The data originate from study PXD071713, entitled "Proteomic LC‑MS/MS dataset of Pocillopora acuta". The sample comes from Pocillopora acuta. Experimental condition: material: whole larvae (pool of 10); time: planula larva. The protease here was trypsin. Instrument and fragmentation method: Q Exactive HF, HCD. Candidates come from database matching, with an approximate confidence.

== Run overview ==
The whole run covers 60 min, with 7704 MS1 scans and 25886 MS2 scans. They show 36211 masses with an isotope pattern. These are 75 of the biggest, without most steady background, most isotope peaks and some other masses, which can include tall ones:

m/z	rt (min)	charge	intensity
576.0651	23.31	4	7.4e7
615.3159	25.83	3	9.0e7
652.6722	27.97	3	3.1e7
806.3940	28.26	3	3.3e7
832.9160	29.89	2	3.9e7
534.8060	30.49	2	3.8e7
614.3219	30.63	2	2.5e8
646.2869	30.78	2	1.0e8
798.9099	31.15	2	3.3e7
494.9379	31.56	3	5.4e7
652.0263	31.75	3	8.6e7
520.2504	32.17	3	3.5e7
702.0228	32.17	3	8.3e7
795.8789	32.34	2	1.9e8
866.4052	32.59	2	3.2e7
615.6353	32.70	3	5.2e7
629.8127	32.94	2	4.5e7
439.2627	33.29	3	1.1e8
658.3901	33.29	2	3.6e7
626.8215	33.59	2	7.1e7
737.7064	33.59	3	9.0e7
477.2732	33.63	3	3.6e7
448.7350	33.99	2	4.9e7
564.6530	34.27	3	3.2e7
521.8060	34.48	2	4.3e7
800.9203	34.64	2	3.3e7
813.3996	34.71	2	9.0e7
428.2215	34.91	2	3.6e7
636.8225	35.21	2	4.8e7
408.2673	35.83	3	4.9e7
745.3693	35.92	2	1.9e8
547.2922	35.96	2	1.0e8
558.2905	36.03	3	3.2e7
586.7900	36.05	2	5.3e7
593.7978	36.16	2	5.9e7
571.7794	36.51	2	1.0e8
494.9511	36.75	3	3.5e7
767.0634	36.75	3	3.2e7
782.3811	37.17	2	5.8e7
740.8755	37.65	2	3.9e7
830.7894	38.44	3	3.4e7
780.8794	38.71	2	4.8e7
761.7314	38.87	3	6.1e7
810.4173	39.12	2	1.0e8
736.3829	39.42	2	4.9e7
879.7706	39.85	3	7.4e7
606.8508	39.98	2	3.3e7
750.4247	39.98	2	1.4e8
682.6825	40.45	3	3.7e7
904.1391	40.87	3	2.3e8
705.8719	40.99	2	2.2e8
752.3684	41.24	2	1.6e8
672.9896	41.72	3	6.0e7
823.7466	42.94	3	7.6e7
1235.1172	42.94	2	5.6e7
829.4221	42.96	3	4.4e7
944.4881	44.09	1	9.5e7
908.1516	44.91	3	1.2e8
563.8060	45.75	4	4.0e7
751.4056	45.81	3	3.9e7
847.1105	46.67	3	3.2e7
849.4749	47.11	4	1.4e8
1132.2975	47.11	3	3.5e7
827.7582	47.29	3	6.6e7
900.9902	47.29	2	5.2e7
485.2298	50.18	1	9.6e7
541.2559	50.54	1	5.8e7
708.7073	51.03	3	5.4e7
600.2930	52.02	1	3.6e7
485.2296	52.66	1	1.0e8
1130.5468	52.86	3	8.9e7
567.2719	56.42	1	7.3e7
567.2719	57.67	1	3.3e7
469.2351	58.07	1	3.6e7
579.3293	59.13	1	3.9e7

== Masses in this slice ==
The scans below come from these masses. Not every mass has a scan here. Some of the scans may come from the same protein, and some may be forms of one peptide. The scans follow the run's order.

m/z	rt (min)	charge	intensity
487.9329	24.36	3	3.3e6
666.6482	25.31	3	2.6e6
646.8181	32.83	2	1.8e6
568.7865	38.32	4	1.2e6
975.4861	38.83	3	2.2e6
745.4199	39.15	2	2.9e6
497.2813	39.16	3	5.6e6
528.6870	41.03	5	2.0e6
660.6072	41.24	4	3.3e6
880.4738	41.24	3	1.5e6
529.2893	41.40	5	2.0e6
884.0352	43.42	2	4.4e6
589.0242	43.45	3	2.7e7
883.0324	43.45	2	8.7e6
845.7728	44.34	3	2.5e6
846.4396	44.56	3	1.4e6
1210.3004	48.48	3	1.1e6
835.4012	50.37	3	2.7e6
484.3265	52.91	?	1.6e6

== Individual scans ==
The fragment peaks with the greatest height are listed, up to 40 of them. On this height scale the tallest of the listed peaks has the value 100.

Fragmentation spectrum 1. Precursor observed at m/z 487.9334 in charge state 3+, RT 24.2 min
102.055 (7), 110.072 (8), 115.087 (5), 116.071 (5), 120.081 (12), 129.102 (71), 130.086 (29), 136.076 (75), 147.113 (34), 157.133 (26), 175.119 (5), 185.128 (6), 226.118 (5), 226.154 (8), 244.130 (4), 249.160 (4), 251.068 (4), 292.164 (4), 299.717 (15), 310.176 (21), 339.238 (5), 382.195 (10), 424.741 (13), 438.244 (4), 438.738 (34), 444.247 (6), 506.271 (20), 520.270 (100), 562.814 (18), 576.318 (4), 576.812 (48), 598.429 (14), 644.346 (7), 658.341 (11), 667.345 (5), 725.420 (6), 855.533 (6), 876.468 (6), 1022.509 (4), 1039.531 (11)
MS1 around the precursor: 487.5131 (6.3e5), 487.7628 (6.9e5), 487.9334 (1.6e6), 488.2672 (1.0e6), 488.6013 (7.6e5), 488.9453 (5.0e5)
Candidate peptides:
- RRESYAIYIYK, probability 0.99
Source protein: Histone H4 (PMEA_00017665, A0AAU9X4D2, Pocillopora meandrina)
Annotated peaks:
ion	m/z
imm(E)	102.055
y1-18	129.102
y1-17	130.086
imm(Y)	136.076
y1	147.113
int. AI-28	157.133
int. AI	185.128
y2-18	292.164
y2	310.176
b6^2	382.195
b7^2	438.738
b8^2	520.270
b9^2	576.812
y10-18^2	644.346
b10^2	658.341
b7	876.468
b8-17	1022.509
b8	1039.531

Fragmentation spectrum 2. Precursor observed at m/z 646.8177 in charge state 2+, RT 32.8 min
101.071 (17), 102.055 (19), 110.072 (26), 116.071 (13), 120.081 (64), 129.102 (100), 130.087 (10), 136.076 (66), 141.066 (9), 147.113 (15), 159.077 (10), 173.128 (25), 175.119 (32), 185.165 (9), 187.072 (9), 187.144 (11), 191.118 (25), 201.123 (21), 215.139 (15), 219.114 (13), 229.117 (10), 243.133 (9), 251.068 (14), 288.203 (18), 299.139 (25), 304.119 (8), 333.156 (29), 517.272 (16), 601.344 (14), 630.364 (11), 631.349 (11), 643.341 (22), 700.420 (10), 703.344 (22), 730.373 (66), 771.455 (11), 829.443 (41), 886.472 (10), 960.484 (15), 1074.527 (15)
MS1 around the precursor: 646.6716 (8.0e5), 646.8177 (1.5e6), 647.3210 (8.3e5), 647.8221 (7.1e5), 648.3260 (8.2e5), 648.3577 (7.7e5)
Candidate peptides:
- AFNMVSPEELR, probability 0.99
Source protein: Uracil-DNA glycosylase-like domain-containing protein (pdam_00009911, A0A3M6TH59, Pocillopora damicornis)
Annotated peaks:
ion	m/z
imm(E)	102.055
imm(F)	120.081
y1	175.119
a2	191.118
b2	219.114
y2	288.203
b3	333.156
y5	643.341
y6	730.373
y7	829.443
y8	960.484
y9	1074.527

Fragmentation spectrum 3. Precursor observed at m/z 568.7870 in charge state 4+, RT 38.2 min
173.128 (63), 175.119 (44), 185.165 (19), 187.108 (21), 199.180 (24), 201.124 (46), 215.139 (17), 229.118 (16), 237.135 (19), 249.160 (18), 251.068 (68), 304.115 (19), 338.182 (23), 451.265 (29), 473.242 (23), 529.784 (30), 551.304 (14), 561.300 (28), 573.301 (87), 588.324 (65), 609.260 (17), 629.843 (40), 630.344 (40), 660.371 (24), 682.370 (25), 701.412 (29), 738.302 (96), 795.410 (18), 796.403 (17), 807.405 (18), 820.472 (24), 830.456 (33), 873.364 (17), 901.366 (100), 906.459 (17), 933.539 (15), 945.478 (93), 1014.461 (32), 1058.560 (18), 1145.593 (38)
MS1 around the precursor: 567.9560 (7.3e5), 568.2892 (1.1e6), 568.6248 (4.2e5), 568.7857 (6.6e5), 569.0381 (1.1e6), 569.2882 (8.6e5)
Candidate peptides:
- VHEADGEYILSIDELHIYR, probability 0.99
Source protein: Uncharacterized protein (PMEA_00028557, A0AAU9VZM7, Pocillopora meandrina)
Annotated peaks:
ion	m/z
int. LS-28	173.128
y1	175.119
int. LS	201.124
int. ID	229.118
b2	237.135
y2	338.182
y3	451.265
y7^2	473.242
y8^2	529.784
y9^2	573.301
y4	588.324
b6	609.260
y10^2	629.843
y10^2 M+1	630.344
y5	701.412
b7	738.302
y6	830.456
b8	901.366
y7	945.478
b9	1014.461
y8	1058.560
y9	1145.593

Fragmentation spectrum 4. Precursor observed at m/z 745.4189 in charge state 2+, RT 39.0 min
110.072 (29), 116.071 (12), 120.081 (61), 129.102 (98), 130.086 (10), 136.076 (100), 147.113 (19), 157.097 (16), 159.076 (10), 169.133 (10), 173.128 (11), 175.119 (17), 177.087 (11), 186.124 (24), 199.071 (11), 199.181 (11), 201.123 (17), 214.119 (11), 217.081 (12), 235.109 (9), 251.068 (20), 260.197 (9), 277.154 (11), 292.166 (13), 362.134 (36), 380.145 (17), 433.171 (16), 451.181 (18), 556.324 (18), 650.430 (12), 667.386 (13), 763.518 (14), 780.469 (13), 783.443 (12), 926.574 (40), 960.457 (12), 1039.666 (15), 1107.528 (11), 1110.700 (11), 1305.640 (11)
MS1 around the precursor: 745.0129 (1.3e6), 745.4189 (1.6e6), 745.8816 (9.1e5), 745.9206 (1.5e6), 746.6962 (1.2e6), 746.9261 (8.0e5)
Candidate peptides:
- ESYAIYIYKVLK, probability 0.99
Source protein: Histone H4 (PMEA_00017665, A0AAU9X4D2, Pocillopora meandrina)
Annotated peaks:
ion	m/z
y1-18	129.102
y1-17	130.086
imm(Y)	136.076
y1	147.113
b2-18	199.071
b2	217.081
int. YA	235.109
y2	260.197
int. IY	277.154
int. YK	292.166
b3-18	362.134
b3	380.145
b4-18	433.171
b4	451.181
y5	650.430
y6	763.518
y7	926.574
y8	1039.666
y9	1110.700

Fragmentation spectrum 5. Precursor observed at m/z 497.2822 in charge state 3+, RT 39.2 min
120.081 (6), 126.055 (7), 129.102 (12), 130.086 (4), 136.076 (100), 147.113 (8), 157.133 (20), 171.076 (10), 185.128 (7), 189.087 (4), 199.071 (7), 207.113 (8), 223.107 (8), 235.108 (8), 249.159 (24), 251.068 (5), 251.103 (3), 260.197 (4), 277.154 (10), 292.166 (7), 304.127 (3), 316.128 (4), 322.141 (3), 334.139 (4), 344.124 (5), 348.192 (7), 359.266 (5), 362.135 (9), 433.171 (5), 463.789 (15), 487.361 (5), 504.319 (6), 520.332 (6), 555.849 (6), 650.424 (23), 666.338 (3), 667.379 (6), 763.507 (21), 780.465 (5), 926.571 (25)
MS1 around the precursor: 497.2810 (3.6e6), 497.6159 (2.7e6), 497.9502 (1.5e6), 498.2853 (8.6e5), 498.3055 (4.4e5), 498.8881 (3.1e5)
Same neutral mass as scan 4, at another charge and at about the same time. Shared peaks include scan 4's y1, y2, y5, y6 and y7.
Candidate peptides:
- ESYAIYIYKVLK, probability 0.99
Source protein: Histone H4 (PMEA_00017665, A0AAU9X4D2, Pocillopora meandrina)
Annotated peaks:
ion	m/z
y1-18	129.102
y1-17	130.086
imm(Y)	136.076
y1	147.113
int. AI-28	157.133
int. AI	185.128
a2	189.087
b2-18	199.071
int. YA-28	207.113
int. SY-28	223.107
int. YA	235.108
int. IY-28	249.159
int. SY	251.103
y2	260.197
int. IY	277.154
int. YK	292.166
int. SYA-18	304.127
int. SYA	322.141
int. YAI	348.192
y3	359.266
b3-18	362.135
b4-18	433.171
y7^2	463.789
y4	487.361
int. IYKV	504.319
y8^2	520.332
y9^2	555.849
y5	650.424
y6	763.507
y7	926.571

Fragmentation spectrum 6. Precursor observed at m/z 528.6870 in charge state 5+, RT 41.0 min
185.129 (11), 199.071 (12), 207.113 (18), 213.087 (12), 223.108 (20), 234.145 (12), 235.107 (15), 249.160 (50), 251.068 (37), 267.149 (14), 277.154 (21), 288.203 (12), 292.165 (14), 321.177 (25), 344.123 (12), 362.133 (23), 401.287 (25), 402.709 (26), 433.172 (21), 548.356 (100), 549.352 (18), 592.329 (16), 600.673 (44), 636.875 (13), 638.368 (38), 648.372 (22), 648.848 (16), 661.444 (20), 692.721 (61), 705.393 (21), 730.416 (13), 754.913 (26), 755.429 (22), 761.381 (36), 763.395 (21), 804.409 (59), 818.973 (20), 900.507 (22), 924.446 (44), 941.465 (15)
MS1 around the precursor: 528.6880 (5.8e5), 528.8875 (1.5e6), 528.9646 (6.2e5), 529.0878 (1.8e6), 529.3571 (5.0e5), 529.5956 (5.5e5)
Candidate peptides:
- ESYAIYIYKVLKQVHPDTGISSK, probability 0.99
Source protein: Histone H4 (PMEA_00017665, A0AAU9X4D2, Pocillopora meandrina)
Annotated peaks:
ion	m/z
int. AI	185.129
b2-18	199.071
int. YA-28	207.113
int. PD	213.087
y2	234.145
int. YA	235.107
int. IY-28	249.160
int. IY	277.154
int. YK	292.165
y3	321.177
b3-18	362.133
y8^2	402.709
b4-18	433.172
y6	592.329
y16^3	600.673
y17^3	638.368
y12^2	648.848
y18^3	692.721
y13^2	705.393
y19^3	730.416
y8	804.409
y15^2	818.973
y16^2	900.507
y9-17	924.446
y9	941.465
Further peaks fit a co-eluting peptide: KVGYTPDYIFLLR/3 at m/z 528.96, with y2 288.203, y3 401.287, y4 548.356, y5 661.444, b7 761.381

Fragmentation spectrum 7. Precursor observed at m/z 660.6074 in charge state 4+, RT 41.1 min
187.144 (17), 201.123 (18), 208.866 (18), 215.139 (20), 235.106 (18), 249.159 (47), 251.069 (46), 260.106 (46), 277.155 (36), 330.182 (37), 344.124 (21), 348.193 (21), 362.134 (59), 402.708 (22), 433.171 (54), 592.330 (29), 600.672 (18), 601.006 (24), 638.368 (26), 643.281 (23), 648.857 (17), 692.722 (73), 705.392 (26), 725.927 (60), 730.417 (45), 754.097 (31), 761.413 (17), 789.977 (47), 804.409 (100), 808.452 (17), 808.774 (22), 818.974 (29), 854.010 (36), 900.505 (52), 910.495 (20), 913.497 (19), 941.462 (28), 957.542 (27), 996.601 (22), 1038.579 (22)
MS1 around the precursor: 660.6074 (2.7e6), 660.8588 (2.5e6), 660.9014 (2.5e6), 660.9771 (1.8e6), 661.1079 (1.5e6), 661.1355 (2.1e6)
The same neutral mass as scan 6, in a different charge state and at about the same time. The peaks in common include that scan's y9, y13^2, y15^2, y16^2, y16^3, y17^3, y18^3 and y19^3.
Candidate peptides:
- ESYAIYIYKVLKQVHPDTGISSK, probability 0.99
Source protein: Histone H4 (PMEA_00017665, A0AAU9X4D2, Pocillopora meandrina)
Annotated peaks:
ion	m/z
int. IS	201.123
int. YA	235.106
int. IY-28	249.159
int. IY	277.155
int. YAI	348.193
b3-18	362.134
y8^2	402.708
b4-18	433.171
y6	592.330
y16^3	600.672
y16^3 M+1	601.006
y17^3	638.368
y18^3	692.722
y13^2	705.392
y19^3	730.417
y20^3	754.097
y8	804.409
y21^3	808.452
y15^2	818.974
y16^2	900.505
y9	941.462
y18^2	1038.579

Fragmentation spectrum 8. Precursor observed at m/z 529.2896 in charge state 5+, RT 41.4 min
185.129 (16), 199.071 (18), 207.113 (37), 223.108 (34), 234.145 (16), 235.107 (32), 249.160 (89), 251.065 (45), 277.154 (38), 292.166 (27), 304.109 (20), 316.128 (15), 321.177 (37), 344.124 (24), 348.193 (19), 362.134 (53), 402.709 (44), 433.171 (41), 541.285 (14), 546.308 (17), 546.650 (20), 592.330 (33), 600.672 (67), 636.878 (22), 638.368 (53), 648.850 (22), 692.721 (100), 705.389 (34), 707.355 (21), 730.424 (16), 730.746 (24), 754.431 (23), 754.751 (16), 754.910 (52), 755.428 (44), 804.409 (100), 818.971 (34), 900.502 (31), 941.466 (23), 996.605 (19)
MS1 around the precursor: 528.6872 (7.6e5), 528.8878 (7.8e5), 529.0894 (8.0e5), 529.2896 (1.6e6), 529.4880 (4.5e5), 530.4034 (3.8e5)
Candidate peptides:
- ESYAIYIYKVLKQVHPDTGISSK picked at isotope +3, probability 0.99
Source protein: Histone H4 (PMEA_00017665, A0AAU9X4D2, Pocillopora meandrina)
Annotated peaks:
ion	m/z
int. AI	185.129
b2-18	199.071
int. YA-28	207.113
y2	234.145
int. YA	235.107
int. IY-28	249.160
int. IY	277.154
int. YK	292.166
y3	321.177
int. YAI	348.193
b3-18	362.134
y8^2	402.709
b4-18	433.171
y6	592.330
y16^3	600.672
y17^3	638.368
y12^2	648.850
y18^3	692.721
y13^2	705.389
y7	707.355
y19^3	730.424
y8	804.409
y15^2	818.971
y16^2	900.502
y9	941.466

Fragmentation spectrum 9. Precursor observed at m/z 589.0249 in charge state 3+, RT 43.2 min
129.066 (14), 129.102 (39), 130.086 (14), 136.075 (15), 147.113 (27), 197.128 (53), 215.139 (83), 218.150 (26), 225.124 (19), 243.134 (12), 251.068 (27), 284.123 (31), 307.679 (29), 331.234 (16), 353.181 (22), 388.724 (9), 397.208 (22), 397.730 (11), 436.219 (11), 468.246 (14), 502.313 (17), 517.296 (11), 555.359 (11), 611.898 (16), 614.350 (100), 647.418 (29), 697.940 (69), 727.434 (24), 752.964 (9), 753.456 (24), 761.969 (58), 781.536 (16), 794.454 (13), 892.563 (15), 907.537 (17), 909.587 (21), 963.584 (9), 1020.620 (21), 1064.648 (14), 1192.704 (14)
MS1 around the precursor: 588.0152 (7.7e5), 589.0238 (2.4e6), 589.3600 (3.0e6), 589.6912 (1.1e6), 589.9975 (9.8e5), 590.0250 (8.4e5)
Candidate peptides:
- EIQTAIRLLLPGELAK, probability 0.99
Source protein: Histone H4 (PMEA_00017665, A0AAU9X4D2, Pocillopora meandrina)
Annotated peaks:
ion	m/z
y1-18	129.102
y1-17	130.086
y1	147.113
a2	215.139
y2	218.150
b2-18	225.124
b2	243.134
int. PGE	284.123
y6^2	307.679
y3	331.234
b3-18	353.181
int. LPGE	397.208
b7-18^2	397.730
int. PGELA	468.246
y5	517.296
y10^2	555.359
y11^2	611.898
y6	614.350
y12^2	647.418
y13^2	697.940
y7	727.434
y14-18^2	752.964
y14-17^2	753.456
y14^2	761.969
b7-18	794.454
b8-18	907.537
b9-18	1020.620

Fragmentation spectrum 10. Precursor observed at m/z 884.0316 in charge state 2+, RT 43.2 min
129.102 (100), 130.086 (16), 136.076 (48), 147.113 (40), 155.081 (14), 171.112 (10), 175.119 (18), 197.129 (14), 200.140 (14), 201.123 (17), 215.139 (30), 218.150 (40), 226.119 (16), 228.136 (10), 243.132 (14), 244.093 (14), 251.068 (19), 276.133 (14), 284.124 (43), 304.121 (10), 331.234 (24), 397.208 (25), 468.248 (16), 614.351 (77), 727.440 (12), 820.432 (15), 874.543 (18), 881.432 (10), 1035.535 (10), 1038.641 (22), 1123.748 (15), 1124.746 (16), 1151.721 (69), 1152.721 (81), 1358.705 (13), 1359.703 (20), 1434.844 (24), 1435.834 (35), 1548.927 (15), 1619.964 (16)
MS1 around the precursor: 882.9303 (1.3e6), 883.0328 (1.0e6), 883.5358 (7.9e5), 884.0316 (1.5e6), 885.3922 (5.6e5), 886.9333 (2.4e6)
Candidate peptides:
- EIQTAIRLLLPGELAK picked at isotope +2, probability 0.90
Source protein: Histone H4 (PMEA_00017665, A0AAU9X4D2, Pocillopora meandrina)
Annotated peaks:
ion	m/z
y1-18	129.102
y1-17	130.086
y1	147.113
y2-18	200.140
y2-17	201.123
a2	215.139
y2	218.150
b2	243.132
int. PGE	284.124
y3	331.234
int. LPGE	397.208
int. PGELA	468.248
y6	614.351
y7	727.440
b9	1038.641
b10	1151.721
b10 M+1	1152.721
b13	1434.844

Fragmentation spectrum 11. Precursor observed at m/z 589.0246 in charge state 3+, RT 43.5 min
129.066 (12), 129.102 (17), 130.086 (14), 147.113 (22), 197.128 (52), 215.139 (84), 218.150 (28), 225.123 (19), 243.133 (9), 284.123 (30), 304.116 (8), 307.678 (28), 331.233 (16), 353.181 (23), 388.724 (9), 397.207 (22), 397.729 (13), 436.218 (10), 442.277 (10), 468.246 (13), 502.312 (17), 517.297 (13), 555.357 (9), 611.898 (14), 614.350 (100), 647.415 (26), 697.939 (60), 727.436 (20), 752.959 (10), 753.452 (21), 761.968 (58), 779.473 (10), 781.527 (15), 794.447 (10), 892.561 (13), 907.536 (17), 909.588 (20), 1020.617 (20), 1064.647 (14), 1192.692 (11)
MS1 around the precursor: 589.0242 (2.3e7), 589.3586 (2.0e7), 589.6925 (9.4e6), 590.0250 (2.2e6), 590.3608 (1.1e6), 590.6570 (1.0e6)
Same precursor as scan 9 and at about the same time. Shared peaks include that scan's y6, y6^2, y7, y10^2, y11^2, y12^2, y13^2 and y14^2.
Candidate peptides:
- EIQTAIRLLLPGELAK, probability 0.99
Source protein: Histone H4 (PMEA_00017665, A0AAU9X4D2, Pocillopora meandrina)
Annotated peaks:
ion	m/z
y1-18	129.102
y1-17	130.086
y1	147.113
a2	215.139
y2	218.150
b2-18	225.123
b2	243.133
int. PGE	284.123
y6^2	307.678
y3	331.233
b3-18	353.181
int. LPGE	397.207
b7-18^2	397.729
int. TAIR	442.277
int. PGELA	468.246
y5	517.297
y10^2	555.357
y11^2	611.898
y6	614.350
y12^2	647.415
y13^2	697.939
y7	727.436
y14-18^2	752.959
y14-17^2	753.452
y14^2	761.968
b7-18	794.447
b8-18	907.536
b9-18	1020.617

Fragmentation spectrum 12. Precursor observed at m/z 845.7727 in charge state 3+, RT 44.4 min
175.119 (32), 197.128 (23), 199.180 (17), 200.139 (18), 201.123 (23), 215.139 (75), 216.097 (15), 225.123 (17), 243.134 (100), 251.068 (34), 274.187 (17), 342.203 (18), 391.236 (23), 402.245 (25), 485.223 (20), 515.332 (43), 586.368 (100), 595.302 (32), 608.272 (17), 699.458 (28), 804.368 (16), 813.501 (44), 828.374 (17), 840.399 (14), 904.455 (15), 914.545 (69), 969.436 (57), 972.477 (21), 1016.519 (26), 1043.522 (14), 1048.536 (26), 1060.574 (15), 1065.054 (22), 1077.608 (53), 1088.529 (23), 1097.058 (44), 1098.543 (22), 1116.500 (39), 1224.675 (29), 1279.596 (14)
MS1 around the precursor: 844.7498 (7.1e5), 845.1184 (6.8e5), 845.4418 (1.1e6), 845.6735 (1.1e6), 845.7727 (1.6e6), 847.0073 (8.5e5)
Candidate peptides:
- ELVPPPVSM[+15.9949]TNEFYTNIALQVR picked at isotope +1, probability 0.90
Source protein: Uncharacterized protein (PMEA_00028557, A0AAU9VZM7, Pocillopora meandrina)
Annotated peaks:
ion	m/z
y1	175.119
int. VP	197.128
a2	215.139
int. TN	216.097
b2-18	225.123
b2	243.134
y2	274.187
b3	342.203
int. VPPP	391.236
y3	402.245
y4	515.332
y5	586.368
y6	699.458
y7	813.501
y8	914.545
y18^2	1048.536
y9-17	1060.574
y19-64^2	1065.054
y9	1077.608
y19^2	1097.058
y10	1224.675

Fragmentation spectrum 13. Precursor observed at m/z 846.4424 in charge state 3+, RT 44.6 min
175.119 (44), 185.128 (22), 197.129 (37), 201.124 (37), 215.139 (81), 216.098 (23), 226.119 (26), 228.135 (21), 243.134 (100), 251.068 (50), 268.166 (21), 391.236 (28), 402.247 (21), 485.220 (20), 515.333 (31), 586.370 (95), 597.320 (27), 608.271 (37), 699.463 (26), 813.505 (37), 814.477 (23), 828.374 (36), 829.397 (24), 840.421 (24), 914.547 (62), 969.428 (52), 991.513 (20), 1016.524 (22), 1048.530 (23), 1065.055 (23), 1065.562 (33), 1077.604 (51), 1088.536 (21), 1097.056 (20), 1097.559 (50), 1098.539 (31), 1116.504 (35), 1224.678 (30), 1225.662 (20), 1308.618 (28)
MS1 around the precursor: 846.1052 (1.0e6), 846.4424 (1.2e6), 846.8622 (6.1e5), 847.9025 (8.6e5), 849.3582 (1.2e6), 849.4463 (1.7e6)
Candidate peptides:
- ELVPPPVSM[+15.9949]TNEFYTNIALQVR picked at isotope +3, probability 0.90
Source protein: Uncharacterized protein (PMEA_00028557, A0AAU9VZM7, Pocillopora meandrina)
Annotated peaks:
ion	m/z
y1	175.119
int. IA	185.128
int. VP	197.129
a2	215.139
int. TN	216.098
int. NI	228.135
b2	243.134
int. VPPP	391.236
y3	402.247
y4	515.333
y5	586.370
y6	699.463
y7	813.505
y8	914.547
y18^2	1048.530
y19-64^2	1065.055
y19-64^2 M+1	1065.562
y9	1077.604
y19-17^2	1088.536
y19^2	1097.056
y19^2 M+1	1097.559
y10	1224.678

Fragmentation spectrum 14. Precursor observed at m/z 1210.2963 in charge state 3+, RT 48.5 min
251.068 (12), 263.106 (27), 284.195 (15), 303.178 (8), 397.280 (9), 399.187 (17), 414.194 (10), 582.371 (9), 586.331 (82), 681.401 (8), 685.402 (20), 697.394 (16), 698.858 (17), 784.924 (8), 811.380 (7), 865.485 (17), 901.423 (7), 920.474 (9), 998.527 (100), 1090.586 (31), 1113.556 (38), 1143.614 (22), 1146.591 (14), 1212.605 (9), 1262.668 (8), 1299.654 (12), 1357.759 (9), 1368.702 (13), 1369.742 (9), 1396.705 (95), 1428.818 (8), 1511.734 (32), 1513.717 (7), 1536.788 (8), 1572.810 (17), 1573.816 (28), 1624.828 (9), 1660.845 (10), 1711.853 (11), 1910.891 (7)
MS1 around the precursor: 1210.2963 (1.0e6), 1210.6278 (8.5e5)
Candidate peptides:
- AVILGQDPAPQPGLATGLAFSLDPSVDPSEVPSVQR, probability 0.99
Source protein: Uracil-DNA glycosylase-like domain-containing protein (pdam_00009911, A0A3M6TH59, Pocillopora damicornis)
Annotated peaks:
ion	m/z
b3	284.195
y2	303.178
b4	397.280
int. DPSV	399.187
b6	582.371
y5	586.331
y6	685.402
b7	697.394
y13^2	698.858
b9	865.485
y9	998.527
b11	1090.586
y10	1113.556
y11	1212.605
y12	1299.654
b14	1357.759
y13	1396.705
y14	1511.734
y15	1624.828
y16	1711.853

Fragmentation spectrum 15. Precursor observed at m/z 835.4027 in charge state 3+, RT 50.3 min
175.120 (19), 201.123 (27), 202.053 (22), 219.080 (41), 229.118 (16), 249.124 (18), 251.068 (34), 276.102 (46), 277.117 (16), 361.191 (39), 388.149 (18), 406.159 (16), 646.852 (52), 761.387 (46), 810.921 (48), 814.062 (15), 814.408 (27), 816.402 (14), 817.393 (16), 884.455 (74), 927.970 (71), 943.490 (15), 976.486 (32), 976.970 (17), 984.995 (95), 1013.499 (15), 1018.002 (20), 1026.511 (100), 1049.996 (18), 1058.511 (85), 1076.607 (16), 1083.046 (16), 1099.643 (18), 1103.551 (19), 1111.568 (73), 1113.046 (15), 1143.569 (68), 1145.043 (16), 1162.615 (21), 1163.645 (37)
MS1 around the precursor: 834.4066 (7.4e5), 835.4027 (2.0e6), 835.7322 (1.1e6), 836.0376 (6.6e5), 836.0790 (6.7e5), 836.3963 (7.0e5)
Candidate peptides:
- AM[+15.9949]GIM[+15.9949]NSFVNDIFERIATEASR, probability 0.90
Source protein: Histone H4 (PMEA_00017665, A0AAU9X4D2, Pocillopora meandrina)
Annotated peaks:
ion	m/z
y1	175.120
int. DI-28	201.123
b2	219.080
int. DI	229.118
int. FE-28	249.124
b3	276.102
int. FE	277.117
y11^2	646.852
y13^2	761.387
y14^2	810.921
y15^2	884.455
y16^2	927.970
y17-17^2	976.486
y17^2	984.995
y18-64^2	1026.511
y18-17^2	1049.996
y18^2	1058.511
y20-64^2	1111.568
y20^2	1143.569

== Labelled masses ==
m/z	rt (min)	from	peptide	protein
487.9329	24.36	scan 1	RRESYAIYIYK	Histone H4 (A0AAU9X4D2)
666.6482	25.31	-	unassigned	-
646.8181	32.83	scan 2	AFNMVSPEELR	Uracil-DNA glycosylase-like domain-containing protein (A0A3M6TH59)
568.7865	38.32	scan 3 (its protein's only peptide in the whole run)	VHEADGEYILSIDELHIYR	Uncharacterized protein (A0AAU9VZM7) (rests on one peptide)
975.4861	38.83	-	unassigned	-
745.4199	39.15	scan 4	ESYAIYIYKVLK	Histone H4 (A0AAU9X4D2)
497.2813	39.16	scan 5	ESYAIYIYKVLK	Histone H4 (A0AAU9X4D2)
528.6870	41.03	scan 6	ESYAIYIYKVLKQVHPDTGISSK	Histone H4 (A0AAU9X4D2)
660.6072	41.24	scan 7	ESYAIYIYKVLKQVHPDTGISSK	Histone H4 (A0AAU9X4D2)
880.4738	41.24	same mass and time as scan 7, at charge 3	ESYAIYIYKVLKQVHPDTGISSK	Histone H4 (A0AAU9X4D2)
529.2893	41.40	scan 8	ESYAIYIYKVLKQVHPDTGISSK picked at isotope +3	Histone H4 (A0AAU9X4D2)
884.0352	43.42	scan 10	EIQTAIRLLLPGELAK picked at isotope +2	Histone H4 (A0AAU9X4D2)
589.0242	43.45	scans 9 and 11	EIQTAIRLLLPGELAK	Histone H4 (A0AAU9X4D2)
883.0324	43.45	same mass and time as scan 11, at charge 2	EIQTAIRLLLPGELAK	Histone H4 (A0AAU9X4D2)
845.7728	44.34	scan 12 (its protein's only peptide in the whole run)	ELVPPPVSM[+15.9949]TNEFYTNIALQVR picked at isotope +1	Uncharacterized protein (A0AAU9VZM7) (rests on one peptide)
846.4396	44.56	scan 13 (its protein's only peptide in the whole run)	ELVPPPVSM[+15.9949]TNEFYTNIALQVR picked at isotope +3	Uncharacterized protein (A0AAU9VZM7) (rests on one peptide)
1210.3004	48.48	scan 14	AVILGQDPAPQPGLATGLAFSLDPSVDPSEVPSVQR	Uracil-DNA glycosylase-like domain-containing protein (A0A3M6TH59)
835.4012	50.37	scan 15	AM[+15.9949]GIM[+15.9949]NSFVNDIFERIATEASR	Histone H4 (A0AAU9X4D2)
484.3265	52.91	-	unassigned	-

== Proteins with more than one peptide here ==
- Scans 1, 4, 5, 6, 7, 8, 9, 10, 11 and 15: 5 peptides of Histone H4 (PMEA_00017665, A0AAU9X4D2, Pocillopora meandrina). These scans cover residues 288-334 and 348-363 of its 380 residues.
- Scans 2 and 14: 2 peptides of Uracil-DNA glycosylase-like domain-containing protein (pdam_00009911, A0A3M6TH59, Pocillopora damicornis). These scans cover residues 409-455 of its 619 residues.
- Scans 3, 12 and 13: 2 peptides of Uncharacterized protein (PMEA_00028557, A0AAU9VZM7, Pocillopora meandrina). These scans cover residues 3848-3869 and 4424-4442 of its 4492 residues.